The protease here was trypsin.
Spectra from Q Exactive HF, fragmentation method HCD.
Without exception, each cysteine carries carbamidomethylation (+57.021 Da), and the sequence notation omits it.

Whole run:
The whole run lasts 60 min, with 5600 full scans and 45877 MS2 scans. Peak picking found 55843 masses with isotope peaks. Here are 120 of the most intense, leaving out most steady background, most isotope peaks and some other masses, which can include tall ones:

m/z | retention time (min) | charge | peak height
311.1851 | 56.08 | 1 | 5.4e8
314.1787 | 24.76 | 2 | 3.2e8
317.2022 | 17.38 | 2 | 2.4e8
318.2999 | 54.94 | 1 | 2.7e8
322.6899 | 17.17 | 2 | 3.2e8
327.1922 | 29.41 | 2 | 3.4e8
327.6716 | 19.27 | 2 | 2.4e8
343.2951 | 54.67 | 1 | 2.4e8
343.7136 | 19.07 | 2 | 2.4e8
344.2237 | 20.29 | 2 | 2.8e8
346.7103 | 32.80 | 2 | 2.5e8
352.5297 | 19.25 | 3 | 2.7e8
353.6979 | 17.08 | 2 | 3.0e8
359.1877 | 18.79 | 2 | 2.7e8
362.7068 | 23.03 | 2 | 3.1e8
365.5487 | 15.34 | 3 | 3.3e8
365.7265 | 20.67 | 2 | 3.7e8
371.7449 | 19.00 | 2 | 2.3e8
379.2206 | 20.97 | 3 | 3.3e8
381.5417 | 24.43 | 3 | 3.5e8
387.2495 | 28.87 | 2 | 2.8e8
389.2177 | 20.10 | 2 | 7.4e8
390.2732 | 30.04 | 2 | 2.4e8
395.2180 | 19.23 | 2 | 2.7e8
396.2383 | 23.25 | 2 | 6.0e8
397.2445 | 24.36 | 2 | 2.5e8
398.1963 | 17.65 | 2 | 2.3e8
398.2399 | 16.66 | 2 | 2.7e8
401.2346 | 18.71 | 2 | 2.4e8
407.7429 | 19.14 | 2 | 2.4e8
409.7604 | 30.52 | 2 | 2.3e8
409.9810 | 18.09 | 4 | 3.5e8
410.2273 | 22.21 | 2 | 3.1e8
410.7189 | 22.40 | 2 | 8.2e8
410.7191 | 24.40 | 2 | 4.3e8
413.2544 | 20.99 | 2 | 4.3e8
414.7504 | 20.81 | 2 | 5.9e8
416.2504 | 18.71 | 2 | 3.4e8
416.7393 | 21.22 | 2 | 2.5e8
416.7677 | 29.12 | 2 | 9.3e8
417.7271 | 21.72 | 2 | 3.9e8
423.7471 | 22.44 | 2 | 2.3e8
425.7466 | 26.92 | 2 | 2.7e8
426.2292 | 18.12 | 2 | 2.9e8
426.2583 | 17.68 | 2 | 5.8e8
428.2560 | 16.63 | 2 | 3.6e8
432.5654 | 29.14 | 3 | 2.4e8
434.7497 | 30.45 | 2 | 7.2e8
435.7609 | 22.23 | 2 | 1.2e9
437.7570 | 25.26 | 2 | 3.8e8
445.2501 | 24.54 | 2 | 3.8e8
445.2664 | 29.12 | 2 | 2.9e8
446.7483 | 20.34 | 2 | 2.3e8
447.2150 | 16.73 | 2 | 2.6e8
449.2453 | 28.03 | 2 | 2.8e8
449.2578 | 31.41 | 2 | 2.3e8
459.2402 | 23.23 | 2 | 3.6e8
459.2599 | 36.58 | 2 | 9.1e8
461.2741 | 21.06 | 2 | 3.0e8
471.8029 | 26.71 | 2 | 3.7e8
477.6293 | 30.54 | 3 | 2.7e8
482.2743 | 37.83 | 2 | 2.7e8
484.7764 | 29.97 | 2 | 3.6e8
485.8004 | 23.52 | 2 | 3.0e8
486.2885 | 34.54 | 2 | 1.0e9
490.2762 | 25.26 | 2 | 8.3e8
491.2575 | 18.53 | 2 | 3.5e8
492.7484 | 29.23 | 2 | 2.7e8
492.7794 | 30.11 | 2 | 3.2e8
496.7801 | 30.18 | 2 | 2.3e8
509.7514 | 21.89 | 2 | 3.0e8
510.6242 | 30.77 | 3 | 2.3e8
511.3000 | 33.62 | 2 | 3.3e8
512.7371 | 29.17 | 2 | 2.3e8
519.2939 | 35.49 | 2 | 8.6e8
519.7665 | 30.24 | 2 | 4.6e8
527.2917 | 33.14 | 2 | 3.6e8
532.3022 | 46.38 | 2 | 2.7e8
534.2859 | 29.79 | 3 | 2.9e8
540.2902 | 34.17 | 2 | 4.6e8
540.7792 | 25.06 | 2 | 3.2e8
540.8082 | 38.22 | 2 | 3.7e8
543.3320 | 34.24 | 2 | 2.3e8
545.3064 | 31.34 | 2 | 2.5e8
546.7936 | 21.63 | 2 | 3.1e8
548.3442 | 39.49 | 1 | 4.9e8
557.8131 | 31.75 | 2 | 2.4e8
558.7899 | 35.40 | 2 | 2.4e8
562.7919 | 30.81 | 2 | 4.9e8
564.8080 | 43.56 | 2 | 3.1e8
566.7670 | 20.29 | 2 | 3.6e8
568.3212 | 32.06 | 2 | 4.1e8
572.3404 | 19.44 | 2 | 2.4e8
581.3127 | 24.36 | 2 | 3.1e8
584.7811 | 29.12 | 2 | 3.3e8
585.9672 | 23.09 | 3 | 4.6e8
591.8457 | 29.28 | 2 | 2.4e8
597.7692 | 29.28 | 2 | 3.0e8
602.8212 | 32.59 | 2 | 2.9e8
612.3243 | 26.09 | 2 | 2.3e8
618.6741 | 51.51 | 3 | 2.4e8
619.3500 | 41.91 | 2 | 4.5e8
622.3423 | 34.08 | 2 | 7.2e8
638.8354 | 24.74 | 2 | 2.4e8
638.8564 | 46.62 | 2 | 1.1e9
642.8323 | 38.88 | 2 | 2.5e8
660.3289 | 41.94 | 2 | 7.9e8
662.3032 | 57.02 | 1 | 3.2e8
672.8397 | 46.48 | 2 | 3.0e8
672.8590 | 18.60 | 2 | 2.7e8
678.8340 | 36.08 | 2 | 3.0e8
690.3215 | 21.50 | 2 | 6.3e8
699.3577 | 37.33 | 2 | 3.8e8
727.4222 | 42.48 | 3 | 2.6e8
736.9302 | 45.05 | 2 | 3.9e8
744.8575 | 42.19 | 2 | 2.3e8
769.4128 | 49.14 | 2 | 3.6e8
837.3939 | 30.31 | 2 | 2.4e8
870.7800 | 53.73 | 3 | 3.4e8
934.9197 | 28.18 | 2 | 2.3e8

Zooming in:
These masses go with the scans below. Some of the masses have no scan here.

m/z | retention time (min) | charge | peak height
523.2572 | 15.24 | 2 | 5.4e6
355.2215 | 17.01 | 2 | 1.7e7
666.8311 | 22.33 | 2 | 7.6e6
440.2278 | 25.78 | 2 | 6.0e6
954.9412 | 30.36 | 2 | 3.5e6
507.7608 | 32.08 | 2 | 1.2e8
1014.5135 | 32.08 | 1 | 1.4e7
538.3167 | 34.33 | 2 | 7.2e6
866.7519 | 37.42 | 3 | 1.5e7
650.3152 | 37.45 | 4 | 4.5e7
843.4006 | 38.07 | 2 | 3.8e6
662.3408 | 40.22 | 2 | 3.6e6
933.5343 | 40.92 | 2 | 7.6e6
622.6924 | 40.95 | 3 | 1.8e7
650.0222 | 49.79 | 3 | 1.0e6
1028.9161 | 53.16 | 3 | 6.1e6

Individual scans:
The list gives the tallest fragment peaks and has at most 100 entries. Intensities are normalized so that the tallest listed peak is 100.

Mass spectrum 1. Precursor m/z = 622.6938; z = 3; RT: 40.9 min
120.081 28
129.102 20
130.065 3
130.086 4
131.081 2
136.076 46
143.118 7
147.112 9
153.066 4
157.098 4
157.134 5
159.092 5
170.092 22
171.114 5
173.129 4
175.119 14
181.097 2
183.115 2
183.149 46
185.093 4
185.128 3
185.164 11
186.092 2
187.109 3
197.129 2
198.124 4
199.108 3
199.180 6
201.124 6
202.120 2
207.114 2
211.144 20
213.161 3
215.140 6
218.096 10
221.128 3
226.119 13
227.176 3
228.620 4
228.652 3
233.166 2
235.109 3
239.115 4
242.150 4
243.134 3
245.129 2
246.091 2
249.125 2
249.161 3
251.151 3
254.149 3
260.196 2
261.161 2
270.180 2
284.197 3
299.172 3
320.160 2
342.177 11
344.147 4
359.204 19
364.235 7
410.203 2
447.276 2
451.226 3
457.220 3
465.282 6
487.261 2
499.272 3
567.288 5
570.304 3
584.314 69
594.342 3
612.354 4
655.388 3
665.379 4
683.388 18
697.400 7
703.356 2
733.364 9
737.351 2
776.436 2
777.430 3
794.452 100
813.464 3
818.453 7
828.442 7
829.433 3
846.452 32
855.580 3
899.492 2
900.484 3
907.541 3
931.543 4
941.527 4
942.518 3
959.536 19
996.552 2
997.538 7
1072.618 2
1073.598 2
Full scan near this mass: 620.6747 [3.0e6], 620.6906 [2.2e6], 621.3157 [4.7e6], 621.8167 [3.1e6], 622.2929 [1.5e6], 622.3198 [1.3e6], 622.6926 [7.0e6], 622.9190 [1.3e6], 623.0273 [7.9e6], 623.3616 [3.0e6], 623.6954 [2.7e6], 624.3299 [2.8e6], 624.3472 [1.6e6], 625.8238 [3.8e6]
Peptide: ILHTFAYLIPLPQPSR
P(correct): 99%
Runners-up: none close
Assigned peaks: y1 175.119; y3 359.204; y4 487.261; y5 584.314; y6 697.400; y7 794.452; y8 907.541; b2 227.176; b3 364.235; b4 465.282; b5 612.354; b6 683.388; b7 846.452; b8 959.536; b9 1072.618; y3-NH3 342.177; y5-NH3 567.288; y7-H2O 776.436; y7-NH3 777.430; b4-H2O 447.276; b5-H2O 594.342; b6-H2O 665.379; b7-H2O 828.442; b8-H2O 941.527; a2 199.180; a7 818.453; a8 931.543; int PS-CO 157.098; int IP-CO 183.149; int PS 185.093; int PQ-CO 198.124; int AY-CO 207.114; int IP 211.144; int TF-CO 221.128; int PQ 226.119; int AY 235.109; int HT 239.115; int TF 249.125; int LH 251.151; int TFA 320.160; int PQPS 410.203; int HTFA 457.220; imm F 120.081; imm Y 136.076

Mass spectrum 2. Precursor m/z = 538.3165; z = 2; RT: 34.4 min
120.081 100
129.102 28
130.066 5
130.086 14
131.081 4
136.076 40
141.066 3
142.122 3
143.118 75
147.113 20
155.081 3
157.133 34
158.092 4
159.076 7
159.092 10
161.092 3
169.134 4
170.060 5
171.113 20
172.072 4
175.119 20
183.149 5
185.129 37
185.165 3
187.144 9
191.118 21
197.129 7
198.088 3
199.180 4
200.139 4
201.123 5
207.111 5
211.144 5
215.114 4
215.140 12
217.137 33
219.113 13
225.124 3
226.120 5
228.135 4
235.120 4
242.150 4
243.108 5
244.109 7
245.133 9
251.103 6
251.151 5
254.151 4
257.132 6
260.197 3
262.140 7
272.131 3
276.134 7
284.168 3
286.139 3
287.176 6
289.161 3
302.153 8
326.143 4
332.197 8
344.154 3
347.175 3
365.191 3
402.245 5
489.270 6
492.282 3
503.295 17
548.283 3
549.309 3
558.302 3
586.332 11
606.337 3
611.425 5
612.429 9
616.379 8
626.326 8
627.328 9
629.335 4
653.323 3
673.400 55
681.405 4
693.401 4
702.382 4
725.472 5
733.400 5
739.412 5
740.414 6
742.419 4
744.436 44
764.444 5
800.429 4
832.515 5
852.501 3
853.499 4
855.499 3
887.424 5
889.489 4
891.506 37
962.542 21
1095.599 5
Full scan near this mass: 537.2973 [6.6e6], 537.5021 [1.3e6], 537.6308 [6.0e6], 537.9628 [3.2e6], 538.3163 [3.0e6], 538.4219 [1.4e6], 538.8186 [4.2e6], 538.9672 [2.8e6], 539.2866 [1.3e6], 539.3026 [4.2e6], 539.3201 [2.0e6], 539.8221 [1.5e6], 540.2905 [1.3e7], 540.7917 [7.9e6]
Peptide: IAFAGLTLNR
P(correct): 99%
Runners-up: none close
Assigned peaks: y1 175.119; y2 289.161; y3 402.245; y4 503.295; y5 616.379; y6 673.400; y7 744.436; y8 891.506; y9 962.542; b2 185.129; b3 332.197; y1-NH3 158.092; a2 157.133; int AGL 242.150; int FAG 276.134; imm F 120.081
Apparently also in the isolation window: GIMLTGGGALLHNLDK [z=3] - y1 147.113; b2 171.113; y2 262.140; b3 302.153; y4 489.270; y5 626.326; y6 739.412

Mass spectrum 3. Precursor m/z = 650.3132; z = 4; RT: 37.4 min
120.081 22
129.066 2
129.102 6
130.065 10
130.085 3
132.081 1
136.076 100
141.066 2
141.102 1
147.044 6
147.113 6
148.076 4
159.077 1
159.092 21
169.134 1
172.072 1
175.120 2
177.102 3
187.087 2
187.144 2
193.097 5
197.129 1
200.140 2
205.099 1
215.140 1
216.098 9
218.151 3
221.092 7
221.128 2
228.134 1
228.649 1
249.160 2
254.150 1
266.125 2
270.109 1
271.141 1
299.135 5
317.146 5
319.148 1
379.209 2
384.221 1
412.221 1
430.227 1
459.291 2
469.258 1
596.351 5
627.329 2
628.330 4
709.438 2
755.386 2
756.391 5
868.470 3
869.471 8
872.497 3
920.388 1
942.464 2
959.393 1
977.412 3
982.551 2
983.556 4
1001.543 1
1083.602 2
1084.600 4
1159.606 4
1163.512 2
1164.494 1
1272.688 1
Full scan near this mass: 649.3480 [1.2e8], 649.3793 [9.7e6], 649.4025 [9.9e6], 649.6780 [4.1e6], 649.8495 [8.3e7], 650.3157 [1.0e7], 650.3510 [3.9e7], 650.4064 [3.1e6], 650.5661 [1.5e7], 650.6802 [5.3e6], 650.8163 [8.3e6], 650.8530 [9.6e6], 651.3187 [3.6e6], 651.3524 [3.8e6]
Peptide: YGFGNVHSDYWLGTEYIHQIAK
P(correct): 99%
Runners-up: none close
Assigned peaks: y1 147.113; y2 218.151; y4 459.291; y5 596.351; y6 709.438; y7 872.497; y8 1001.543; y10 1159.606; y11 1272.688; b2 221.092; b9 977.412; y1-H2O 129.102; y1-NH3 130.085; y2-H2O 200.140; y11-NH3²⁺ 628.330; b9-H2O 959.393; a2 193.097; int GT-H2O 141.066; int GT 159.077; int GN 172.072; int GF-CO 177.102; int GF 205.099; int HQ 266.125; int GNV 271.141; int IHQ 379.209; imm F 120.081; imm Y 136.076; imm W 159.092
Apparently also in the isolation window: TNTILQSAFFR [z=2] - y1 175.120; b2 216.098; b3 317.146; b4 430.227; y3 469.258; y5 627.329; y6 755.386; y7 868.470

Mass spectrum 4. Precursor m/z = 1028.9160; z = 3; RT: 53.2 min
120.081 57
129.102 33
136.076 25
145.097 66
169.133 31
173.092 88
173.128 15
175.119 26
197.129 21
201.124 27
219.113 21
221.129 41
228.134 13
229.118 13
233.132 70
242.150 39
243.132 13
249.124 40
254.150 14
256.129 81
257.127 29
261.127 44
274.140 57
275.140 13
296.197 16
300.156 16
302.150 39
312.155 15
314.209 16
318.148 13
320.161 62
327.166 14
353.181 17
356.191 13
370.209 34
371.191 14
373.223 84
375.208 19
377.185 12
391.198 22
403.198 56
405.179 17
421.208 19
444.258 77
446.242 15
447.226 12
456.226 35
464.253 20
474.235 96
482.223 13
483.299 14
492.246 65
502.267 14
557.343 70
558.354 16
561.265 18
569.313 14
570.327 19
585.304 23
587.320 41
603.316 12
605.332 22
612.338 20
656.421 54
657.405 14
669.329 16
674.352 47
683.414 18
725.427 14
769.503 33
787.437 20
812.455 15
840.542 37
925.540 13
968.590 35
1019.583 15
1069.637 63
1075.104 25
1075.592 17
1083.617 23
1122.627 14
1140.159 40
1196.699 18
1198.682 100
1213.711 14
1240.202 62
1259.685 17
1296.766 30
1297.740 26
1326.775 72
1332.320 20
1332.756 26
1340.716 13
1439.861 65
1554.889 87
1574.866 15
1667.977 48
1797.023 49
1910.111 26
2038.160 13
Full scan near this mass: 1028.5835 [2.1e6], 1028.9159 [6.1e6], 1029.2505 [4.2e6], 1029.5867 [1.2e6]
Peptide: TATFAISILQQLEIDLKETQALVLAPTR isolated at M+1
P(correct): 50%
Runners-up: TATFAISLLQQLEIDLKETQALVLAPTR isolated at M+1 [50%]
I/L variants: identical fragment masses.
Assigned peaks for the first candidate: y1 175.119; y3 373.223; y4 444.258; y5 557.343; y6 656.421; y7 769.503; y8 840.542; y9 968.590; y10 1069.637; y11 1198.682; y12 1326.775; y13 1439.861; y14 1554.889; y15 1667.977; y16 1797.023; y17 1910.111; y18 2038.160; y18²⁺ 1019.583; y19²⁺ 1083.617; y20²⁺ 1140.159; y21²⁺ 1196.699; y22²⁺ 1240.202; y23²⁺ 1296.766; b2 173.092; b3 274.140; b4 421.208; b5 492.246; b6 605.332; b20²⁺ 1122.627; y3-NH3 356.191; y19-NH3²⁺ 1075.104; b3-H2O 256.129; b4-H2O 403.198; b5-H2O 474.235; b6-H2O 587.320; b7-H2O 674.352; b8-H2O 787.437; a2 145.097; a5 464.253; int IS-CO 173.128; int IS 201.124; int FA 219.113; int TF-CO 221.129; int ID 229.118; int LQ 242.150; int TF 249.124; int QQ 257.127; int ISI-H2O 296.197; int ATF-H2O 302.150; int ISI 314.209; int ATF 320.161; int QLE-H2O 353.181; int LQQ 370.209; int QLE 371.191; int ATFA 391.198; imm F 120.081

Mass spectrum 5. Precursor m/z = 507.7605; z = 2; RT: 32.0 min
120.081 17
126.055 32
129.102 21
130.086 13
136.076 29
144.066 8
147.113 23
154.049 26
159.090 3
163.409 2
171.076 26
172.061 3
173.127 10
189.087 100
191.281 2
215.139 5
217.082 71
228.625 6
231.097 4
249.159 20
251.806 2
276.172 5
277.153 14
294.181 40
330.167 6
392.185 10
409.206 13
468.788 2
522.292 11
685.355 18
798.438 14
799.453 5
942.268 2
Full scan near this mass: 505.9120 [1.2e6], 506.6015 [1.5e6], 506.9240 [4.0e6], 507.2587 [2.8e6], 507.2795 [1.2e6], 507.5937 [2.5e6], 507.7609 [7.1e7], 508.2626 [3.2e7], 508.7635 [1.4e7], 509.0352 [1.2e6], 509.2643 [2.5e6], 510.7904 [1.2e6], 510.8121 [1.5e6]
Peptide: SELYLDFK
P(correct): 99%
Runners-up: none close
Assigned peaks: y1 147.113; y2 294.181; y3 409.206; y4 522.292; y5 685.355; y6 798.438; b2 217.082; b3 330.167; y1-H2O 129.102; y1-NH3 130.086; y2-H2O 276.172; y2-NH3 277.153; y3-NH3 392.185; a2 189.087; imm F 120.081; imm Y 136.076

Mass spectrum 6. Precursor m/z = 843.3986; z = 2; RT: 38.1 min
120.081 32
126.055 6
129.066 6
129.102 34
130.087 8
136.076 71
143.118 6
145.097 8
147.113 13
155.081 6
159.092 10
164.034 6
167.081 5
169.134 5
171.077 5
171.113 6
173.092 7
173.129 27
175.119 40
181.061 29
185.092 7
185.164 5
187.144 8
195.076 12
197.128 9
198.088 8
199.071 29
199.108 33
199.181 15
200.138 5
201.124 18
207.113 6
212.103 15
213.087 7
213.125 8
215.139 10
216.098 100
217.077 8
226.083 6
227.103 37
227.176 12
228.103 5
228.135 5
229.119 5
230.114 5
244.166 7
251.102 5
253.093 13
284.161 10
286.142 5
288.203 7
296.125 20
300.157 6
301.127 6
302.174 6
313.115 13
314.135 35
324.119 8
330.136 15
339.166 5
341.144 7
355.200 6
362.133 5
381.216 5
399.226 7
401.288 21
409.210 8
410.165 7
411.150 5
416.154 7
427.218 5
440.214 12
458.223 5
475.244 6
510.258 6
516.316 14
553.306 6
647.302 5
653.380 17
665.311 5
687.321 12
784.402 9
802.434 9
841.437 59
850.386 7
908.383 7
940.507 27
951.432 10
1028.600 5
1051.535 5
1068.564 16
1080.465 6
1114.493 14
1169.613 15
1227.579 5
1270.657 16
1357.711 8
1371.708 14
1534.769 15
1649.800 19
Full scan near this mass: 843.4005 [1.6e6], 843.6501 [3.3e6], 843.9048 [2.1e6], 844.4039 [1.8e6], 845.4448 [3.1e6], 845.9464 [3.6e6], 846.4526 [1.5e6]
Peptide: unidentified

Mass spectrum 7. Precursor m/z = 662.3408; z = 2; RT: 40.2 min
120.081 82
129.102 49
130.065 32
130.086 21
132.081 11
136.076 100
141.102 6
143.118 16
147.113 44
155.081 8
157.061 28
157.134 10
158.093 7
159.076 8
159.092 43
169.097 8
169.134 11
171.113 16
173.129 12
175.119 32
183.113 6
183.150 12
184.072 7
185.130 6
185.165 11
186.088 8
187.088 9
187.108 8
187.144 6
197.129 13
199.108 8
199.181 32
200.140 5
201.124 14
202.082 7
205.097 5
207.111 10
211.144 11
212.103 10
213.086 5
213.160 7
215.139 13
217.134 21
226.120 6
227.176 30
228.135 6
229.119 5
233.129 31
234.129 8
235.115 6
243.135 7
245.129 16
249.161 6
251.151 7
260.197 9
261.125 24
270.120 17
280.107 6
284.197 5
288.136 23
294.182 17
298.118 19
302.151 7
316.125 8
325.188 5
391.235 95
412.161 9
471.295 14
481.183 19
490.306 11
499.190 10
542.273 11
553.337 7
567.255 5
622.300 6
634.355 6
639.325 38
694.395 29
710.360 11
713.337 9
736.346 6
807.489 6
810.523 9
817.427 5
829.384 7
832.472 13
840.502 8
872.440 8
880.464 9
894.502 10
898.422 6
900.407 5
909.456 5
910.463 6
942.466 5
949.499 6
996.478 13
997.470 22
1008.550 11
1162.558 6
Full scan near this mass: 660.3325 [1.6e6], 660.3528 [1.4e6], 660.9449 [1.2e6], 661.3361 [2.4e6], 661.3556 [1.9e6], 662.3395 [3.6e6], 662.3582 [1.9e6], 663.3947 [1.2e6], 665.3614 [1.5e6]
Peptide: EWNSIGFVPFK
P(correct): 99%
Runners-up: none close
Assigned peaks: y1 147.113; y2 294.182; y3 391.235; y4 490.306; y6 694.395; y7 807.489; y8 894.502; y9 1008.550; b2 316.125; y1-H2O 129.102; y1-NH3 130.086; b2-H2O 298.118; b3-H2O 412.161; b4-H2O 499.190; a2 288.136; imm F 120.081; imm W 159.092

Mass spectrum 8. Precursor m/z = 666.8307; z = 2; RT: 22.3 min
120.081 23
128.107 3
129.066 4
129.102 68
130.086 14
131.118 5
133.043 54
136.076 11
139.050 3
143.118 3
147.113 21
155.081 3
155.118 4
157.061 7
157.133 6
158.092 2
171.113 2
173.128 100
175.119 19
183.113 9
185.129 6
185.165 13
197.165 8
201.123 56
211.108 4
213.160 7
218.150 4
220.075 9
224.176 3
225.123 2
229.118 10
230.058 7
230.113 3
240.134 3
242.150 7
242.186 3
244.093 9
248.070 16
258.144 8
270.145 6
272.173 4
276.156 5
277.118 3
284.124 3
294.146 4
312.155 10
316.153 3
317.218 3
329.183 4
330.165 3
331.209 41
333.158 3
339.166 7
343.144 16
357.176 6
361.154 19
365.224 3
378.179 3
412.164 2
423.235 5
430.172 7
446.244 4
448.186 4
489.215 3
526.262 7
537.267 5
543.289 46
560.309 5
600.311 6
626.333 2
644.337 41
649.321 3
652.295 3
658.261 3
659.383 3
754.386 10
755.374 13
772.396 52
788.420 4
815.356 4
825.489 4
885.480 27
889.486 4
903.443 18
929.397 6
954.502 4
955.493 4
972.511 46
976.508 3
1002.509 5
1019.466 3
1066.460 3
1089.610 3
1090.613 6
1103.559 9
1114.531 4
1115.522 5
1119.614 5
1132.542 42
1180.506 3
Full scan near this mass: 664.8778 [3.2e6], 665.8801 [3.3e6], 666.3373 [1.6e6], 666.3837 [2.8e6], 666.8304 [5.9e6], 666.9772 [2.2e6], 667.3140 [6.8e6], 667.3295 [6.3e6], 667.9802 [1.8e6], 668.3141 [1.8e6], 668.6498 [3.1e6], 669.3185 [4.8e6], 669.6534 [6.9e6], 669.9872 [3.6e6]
Peptide: SICSLQTPDGVR
P(correct): 99%
Runners-up: none close
Assigned peaks: y1 175.119; y3 331.209; y5 543.289; y6 644.337; y7 772.396; y8 885.480; y9 972.511; y10 1132.542; b2 201.123; b3 361.154; b4 448.186; y1-NH3 158.092; y5-NH3 526.262; y7-H2O 754.386; y7-NH3 755.374; y9-H2O 954.502; y9-NH3 955.493; y10-H2O 1114.531; y10-NH3 1115.522; b2-H2O 183.113; b3-H2O 343.144; b4-H2O 430.172; a2 173.128; a3 333.158; int CS-CO 220.075; int CS-H2O 230.058; int QT 230.113; int LQ 242.150; int CS 248.070; int SLQ 329.183; int CSLQ 489.215; imm C(cam) 133.043
Apparently also in the isolation window: KLATEFENHNYDNFEK [z=3] - y1 147.113; b2 242.186; y2 276.156; y4 537.267; y5 652.295; y6 815.356; y7 929.397; y8 1066.460; y9 1180.506

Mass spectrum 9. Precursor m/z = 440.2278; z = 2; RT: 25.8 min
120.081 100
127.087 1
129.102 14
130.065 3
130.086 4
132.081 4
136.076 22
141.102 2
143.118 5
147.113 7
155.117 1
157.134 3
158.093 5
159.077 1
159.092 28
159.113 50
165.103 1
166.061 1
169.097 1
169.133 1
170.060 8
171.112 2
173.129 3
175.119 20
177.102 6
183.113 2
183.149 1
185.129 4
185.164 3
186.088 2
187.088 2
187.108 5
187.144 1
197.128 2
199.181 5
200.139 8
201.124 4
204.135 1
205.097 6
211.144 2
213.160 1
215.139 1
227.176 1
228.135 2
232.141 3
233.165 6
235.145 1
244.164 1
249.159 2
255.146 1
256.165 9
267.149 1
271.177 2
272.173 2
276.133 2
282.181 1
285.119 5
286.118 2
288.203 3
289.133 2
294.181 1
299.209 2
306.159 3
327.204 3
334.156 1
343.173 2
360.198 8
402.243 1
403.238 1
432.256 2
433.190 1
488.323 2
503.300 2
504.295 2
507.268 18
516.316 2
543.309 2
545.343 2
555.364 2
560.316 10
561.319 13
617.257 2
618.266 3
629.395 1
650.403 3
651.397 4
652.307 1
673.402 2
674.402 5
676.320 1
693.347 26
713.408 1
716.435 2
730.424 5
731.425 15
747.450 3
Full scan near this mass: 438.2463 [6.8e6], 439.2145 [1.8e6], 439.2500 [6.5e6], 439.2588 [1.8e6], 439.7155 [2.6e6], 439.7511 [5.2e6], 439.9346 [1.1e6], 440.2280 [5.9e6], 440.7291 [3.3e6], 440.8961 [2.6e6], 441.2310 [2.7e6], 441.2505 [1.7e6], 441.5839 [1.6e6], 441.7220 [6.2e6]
Peptide: SVWFQGR
P(correct): 80%
Runners-up: none close
Assigned peaks: y1 175.119; y2 232.141; y3 360.198; y4 507.268; y5 693.347; b2 187.108; y1-NH3 158.093; y3-NH3 343.173; y5-NH3 676.320; b2-H2O 169.097; a2 159.113; int QG 186.088; int FQ 276.133; int WF-CO 306.159; int WF 334.156; imm F 120.081; imm W 159.092

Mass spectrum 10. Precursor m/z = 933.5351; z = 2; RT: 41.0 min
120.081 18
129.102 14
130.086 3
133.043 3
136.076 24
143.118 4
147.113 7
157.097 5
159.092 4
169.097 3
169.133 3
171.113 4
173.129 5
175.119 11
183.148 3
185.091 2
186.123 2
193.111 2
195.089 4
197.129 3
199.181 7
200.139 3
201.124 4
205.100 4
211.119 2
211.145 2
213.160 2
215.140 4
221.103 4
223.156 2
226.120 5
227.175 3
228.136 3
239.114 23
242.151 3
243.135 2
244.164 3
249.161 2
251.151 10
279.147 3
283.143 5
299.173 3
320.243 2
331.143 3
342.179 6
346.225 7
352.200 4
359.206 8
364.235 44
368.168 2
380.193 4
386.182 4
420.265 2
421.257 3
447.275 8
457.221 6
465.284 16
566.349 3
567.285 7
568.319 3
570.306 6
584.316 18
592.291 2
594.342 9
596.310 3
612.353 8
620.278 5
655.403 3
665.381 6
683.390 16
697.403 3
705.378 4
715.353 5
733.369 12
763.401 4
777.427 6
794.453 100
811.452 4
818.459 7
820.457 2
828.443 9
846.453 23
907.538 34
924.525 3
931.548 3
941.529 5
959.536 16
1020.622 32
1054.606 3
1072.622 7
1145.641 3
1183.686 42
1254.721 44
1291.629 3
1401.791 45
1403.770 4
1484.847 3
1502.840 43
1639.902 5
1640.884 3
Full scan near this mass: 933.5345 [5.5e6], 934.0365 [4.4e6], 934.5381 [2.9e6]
Same neutral mass as scan 1, in a different charge state and at about the same time. The peaks in common include scan 1's b8, b9, y1, y3, y5, y6, y7 and y8.
Peptide: ILHTFAYLIPLPQPSR
P(correct): 99%
Runners-up: none close
Assigned peaks: y1 175.119; y3 359.206; y5 584.316; y6 697.403; y7 794.453; y8 907.538; y9 1020.622; y10 1183.686; y11 1254.721; y12 1401.791; y13 1502.840; y14 1639.902; y14²⁺ 820.457; b2 227.175; b3 364.235; b4 465.284; b5 612.353; b6 683.390; b7 846.453; b8 959.536; b9 1072.622; y3-NH3 342.179; y5-NH3 567.285; y7-NH3 777.427; y14-H2O²⁺ 811.452; b3-H2O 346.225; b4-H2O 447.275; b5-H2O 594.342; b6-H2O 665.381; b7-H2O 828.443; b8-H2O 941.529; b9-H2O 1054.606; a2 199.181; a7 818.459; a8 931.548; precursor-H2O²⁺ 924.525; int PS-CO 157.097; int IP-CO 183.148; int PS 185.091; int HT-CO 211.119; int IP 211.145; int HT-H2O 221.103; int LH-CO 223.156; int PQ 226.120; int HT 239.114; int LH 251.151; int LHT 352.200; int HTF 386.182; int HTFA 457.221; imm F 120.081; imm Y 136.076

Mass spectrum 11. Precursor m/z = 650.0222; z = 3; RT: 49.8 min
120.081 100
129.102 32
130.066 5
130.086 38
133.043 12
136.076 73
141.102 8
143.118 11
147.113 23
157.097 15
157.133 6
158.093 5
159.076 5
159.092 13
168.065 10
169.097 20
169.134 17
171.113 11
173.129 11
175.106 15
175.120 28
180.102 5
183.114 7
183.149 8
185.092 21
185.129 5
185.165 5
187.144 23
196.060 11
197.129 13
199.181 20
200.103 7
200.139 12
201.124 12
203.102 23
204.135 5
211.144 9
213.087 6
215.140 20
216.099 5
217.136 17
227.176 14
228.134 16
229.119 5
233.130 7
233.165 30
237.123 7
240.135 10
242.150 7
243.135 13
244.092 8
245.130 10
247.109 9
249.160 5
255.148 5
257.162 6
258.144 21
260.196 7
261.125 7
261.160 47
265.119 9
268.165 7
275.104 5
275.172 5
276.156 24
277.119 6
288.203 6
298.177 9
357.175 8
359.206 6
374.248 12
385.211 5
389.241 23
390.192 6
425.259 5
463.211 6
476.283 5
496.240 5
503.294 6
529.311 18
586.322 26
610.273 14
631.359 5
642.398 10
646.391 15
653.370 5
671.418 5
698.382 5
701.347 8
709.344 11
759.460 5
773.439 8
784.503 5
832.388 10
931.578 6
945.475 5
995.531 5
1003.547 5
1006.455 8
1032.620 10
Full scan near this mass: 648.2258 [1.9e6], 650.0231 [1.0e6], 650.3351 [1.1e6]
Peptide: NLGQVLGLCAFMLGLSPR isolated at M+2
P(correct): 45%
Runners-up: none close
Assigned peaks: y1 175.120; y3 359.206; y3²⁺ 180.102; y5 529.311; y6 642.398; y7 773.439; b2 228.134; y1-NH3 158.093; y2-NH3 255.148; a2 200.139; a3 257.162; imm F 120.081; imm C(cam) 133.043

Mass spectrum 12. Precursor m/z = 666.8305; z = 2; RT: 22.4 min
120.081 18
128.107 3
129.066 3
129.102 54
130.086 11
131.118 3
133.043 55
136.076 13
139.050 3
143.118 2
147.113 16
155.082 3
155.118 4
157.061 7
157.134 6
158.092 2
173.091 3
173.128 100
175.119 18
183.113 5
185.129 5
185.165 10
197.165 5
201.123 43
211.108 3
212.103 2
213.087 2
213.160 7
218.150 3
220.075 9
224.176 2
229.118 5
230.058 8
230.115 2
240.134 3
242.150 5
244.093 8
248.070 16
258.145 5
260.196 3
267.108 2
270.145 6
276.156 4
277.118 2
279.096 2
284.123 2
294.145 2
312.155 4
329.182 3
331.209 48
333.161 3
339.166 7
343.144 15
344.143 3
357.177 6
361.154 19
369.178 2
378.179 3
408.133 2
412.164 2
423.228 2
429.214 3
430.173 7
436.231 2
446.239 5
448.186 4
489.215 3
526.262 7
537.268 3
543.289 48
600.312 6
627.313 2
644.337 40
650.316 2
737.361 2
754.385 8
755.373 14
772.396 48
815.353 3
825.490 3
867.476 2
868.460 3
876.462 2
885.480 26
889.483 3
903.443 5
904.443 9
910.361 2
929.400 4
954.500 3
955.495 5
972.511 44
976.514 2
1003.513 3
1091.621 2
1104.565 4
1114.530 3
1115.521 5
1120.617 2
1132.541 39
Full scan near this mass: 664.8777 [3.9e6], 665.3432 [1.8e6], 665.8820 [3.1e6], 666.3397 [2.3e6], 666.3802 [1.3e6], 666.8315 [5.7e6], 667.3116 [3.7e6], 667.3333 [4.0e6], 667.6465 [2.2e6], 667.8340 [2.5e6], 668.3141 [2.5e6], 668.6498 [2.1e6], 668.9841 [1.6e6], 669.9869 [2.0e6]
The same precursor as scan 8 and at about the same time. Shared peaks include scan 8's y1, y3, y5, y6, y7, y8, y9 and y10.
Peptide: SICSLQTPDGVR
P(correct): 99%
Runners-up: none close
Assigned peaks: y1 175.119; y3 331.209; y4 446.239; y5 543.289; y6 644.337; y7 772.396; y8 885.480; y9 972.511; y10 1132.541; b2 201.123; b3 361.154; b4 448.186; y1-NH3 158.092; y4-NH3 429.214; y5-NH3 526.262; y6-NH3 627.313; y7-H2O 754.385; y7-NH3 755.373; y8-H2O 867.476; y8-NH3 868.460; y9-H2O 954.500; y10-H2O 1114.530; y10-NH3 1115.521; b2-H2O 183.113; b3-H2O 343.144; b4-H2O 430.173; a2 173.128; a3 333.161; int QT-H2O 212.103; int PD 213.087; int CS-CO 220.075; int CS-H2O 230.058; int QT 230.115; int LQ 242.150; int CS 248.070; int SLQ 329.182; int PDGV 369.178; int CSLQ 489.215; imm C(cam) 133.043

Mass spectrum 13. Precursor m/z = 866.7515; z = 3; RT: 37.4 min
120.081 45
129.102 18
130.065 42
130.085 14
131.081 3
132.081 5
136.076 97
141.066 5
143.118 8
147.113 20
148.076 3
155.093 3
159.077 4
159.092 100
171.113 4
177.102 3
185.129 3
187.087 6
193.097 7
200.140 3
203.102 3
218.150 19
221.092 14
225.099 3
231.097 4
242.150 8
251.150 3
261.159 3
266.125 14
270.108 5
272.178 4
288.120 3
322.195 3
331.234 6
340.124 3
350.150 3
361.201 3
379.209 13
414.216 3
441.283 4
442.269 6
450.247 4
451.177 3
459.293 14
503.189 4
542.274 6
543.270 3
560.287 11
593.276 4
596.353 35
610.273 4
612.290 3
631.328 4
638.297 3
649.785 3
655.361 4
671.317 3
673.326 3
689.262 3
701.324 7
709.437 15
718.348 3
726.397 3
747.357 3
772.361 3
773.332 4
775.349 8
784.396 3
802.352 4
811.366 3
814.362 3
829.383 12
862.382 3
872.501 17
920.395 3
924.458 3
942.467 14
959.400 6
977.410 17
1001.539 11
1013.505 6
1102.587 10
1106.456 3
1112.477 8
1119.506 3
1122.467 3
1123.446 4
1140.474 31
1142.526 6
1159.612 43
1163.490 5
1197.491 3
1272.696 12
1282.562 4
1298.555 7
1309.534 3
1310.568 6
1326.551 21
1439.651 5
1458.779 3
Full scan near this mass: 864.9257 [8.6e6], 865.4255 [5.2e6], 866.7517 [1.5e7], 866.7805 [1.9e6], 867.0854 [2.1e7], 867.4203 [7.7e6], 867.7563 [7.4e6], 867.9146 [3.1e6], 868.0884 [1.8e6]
Same neutral mass as scan 3, at another charge and at about the same time. Shared peaks include scan 3's y2, y4, y5, y6, y7, y8, y10 and y11.
Peptide: YGFGNVHSDYWLGTEYIHQIAK
P(correct): 99%
Runners-up: none close
Assigned peaks: y1 147.113; y2 218.150; y3 331.234; y4 459.293; y5 596.353; y6 709.437; y7 872.501; y8 1001.539; y9 1102.587; y10 1159.612; y11 1272.696; y12 1458.779; b2 221.092; b6 638.297; b7 775.349; b8 862.382; b9 977.410; b10 1140.474; b11 1326.551; b12 1439.651; y1-H2O 129.102; y1-NH3 130.085; y2-H2O 200.140; y4-H2O 441.283; y4-NH3 442.269; b3-H2O 350.150; b9-H2O 959.400; b10-H2O 1122.467; b10-NH3 1123.446; b11-NH3 1309.534; a2 193.097; a7 747.357; a10 1112.477; a11 1298.555; int GT-CO 131.081; int GT-H2O 141.066; int LG-CO 143.118; int GT 159.077; int LG 171.113; int IA 185.129; int TE-CO 203.102; int HS 225.099; int TE 231.097; int QI 242.150; int IH 251.150; int HQ 266.125; int GTE-H2O 270.108; int GTE 288.120; int HSD 340.124; int IHQ 379.209; int YIH 414.216; int HQIA 450.247; int HSDY 503.189; int YIHQ 542.274; imm F 120.081; imm Y 136.076; imm W 159.092

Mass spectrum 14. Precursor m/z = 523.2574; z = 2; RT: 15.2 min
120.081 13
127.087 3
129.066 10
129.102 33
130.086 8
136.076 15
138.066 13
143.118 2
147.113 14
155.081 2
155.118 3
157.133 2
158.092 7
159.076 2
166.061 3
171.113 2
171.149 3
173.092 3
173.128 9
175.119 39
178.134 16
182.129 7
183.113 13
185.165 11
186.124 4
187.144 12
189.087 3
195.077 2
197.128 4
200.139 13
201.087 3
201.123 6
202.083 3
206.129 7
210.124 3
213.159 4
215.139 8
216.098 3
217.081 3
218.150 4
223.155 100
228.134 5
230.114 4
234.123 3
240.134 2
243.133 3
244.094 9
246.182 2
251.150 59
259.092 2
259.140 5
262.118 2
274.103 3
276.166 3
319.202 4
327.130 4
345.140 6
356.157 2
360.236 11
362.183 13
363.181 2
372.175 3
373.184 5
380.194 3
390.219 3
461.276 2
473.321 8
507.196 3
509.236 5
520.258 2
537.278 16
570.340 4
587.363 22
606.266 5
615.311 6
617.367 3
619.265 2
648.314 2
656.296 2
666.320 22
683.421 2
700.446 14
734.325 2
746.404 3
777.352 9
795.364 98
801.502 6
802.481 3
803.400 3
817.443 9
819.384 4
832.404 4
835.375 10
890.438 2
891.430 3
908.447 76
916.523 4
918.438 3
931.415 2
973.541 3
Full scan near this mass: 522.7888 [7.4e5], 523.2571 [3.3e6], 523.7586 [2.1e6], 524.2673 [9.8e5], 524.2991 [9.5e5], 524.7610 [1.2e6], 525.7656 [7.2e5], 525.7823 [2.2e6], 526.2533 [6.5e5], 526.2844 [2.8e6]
Peptide: HLEEFNTR
P(correct): 99%
Runners-up: none close
Assigned peaks: y1 175.119; y2 276.166; y4 537.278; y5 666.320; y6 795.364; y7 908.447; b2 251.150; b3 380.194; b4 509.236; y1-NH3 158.092; y2-NH3 259.140; y3-NH3 373.184; y5-H2O 648.314; y6-H2O 777.352; y7-H2O 890.438; b3-H2O 362.183; a2 223.155; int LE-CO 215.139; int NT 216.098; int FN-CO 234.123; int LE 243.133; int EE 259.092; int FN 262.118; int LEE 372.175; imm F 120.081

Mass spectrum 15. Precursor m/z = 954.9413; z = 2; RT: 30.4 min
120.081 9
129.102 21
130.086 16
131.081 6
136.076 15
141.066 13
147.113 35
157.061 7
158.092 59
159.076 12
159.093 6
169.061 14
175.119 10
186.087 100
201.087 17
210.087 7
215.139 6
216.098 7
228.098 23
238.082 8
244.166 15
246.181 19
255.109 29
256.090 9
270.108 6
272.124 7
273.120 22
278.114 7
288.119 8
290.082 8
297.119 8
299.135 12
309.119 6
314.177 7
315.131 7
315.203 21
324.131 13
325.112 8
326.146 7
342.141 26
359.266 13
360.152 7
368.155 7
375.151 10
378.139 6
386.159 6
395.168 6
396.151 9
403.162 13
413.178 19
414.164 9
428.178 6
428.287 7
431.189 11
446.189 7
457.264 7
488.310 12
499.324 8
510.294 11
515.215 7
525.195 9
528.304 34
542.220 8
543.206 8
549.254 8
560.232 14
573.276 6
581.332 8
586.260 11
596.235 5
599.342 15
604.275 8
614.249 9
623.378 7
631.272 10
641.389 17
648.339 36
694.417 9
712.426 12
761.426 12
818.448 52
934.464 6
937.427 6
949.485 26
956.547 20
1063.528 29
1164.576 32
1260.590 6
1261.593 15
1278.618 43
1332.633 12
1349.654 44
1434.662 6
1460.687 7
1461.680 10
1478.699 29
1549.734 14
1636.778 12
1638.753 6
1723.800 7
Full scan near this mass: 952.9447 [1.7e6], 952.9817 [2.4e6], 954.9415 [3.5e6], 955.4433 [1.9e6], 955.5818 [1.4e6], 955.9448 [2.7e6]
Peptide: NASSAEANTNMGLCELVK
P(correct): 99%
Runners-up: none close
Assigned peaks: y1 147.113; y2 246.181; y3 359.266; y4 488.310; y5 648.339; y6 761.426; y7 818.448; y8 949.485; y9 1063.528; y10 1164.576; y11 1278.618; y12 1349.654; y13 1478.699; y14 1549.734; y15 1636.778; y16 1723.800; b2 186.087; b3 273.120; b4 360.152; b5 431.189; b6 560.232; b7 631.272; y1-H2O 129.102; y1-NH3 130.086; y11-NH3 1261.593; y12-NH3 1332.633; y13-H2O 1460.687; y13-NH3 1461.680; b2-NH3 169.061; b3-H2O 255.109; b3-NH3 256.090; b4-H2O 342.141; b5-H2O 413.178; b5-NH3 414.164; b6-H2O 542.220; b6-NH3 543.206; a2 158.092; int AS-CO 131.081; int AS-H2O 141.066; int AS 159.076; int AE 201.087; int NT 216.098; int SAE-H2O 270.108; int AEA 272.124; int SAE 288.119; int CE 290.082; int EAN-H2O 297.119; int EAN 315.131; int SSAE 375.151; int LCE 403.162

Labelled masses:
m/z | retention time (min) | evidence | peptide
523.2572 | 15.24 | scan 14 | HLEEFNTR
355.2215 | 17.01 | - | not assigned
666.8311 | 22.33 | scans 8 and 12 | SICSLQTPDGVR
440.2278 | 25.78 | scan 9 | SVWFQGR (uncertain)
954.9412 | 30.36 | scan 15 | NASSAEANTNMGLCELVK
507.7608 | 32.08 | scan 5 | SELYLDFK
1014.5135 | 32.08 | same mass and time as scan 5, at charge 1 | SELYLDFK
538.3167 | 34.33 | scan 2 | IAFAGLTLNR
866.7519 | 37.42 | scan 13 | YGFGNVHSDYWLGTEYIHQIAK
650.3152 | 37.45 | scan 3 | YGFGNVHSDYWLGTEYIHQIAK
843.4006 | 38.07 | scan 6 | not assigned
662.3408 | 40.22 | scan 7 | EWNSIGFVPFK
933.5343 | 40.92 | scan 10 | ILHTFAYLIPLPQPSR
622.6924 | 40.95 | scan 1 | ILHTFAYLIPLPQPSR
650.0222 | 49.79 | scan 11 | NLGQVLGLCAFMLGLSPR isolated at M+2 (only a guess)
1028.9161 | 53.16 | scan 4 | TATFAISILQQLEIDLKETQALVLAPTR isolated at M+1 (I or L uncertain)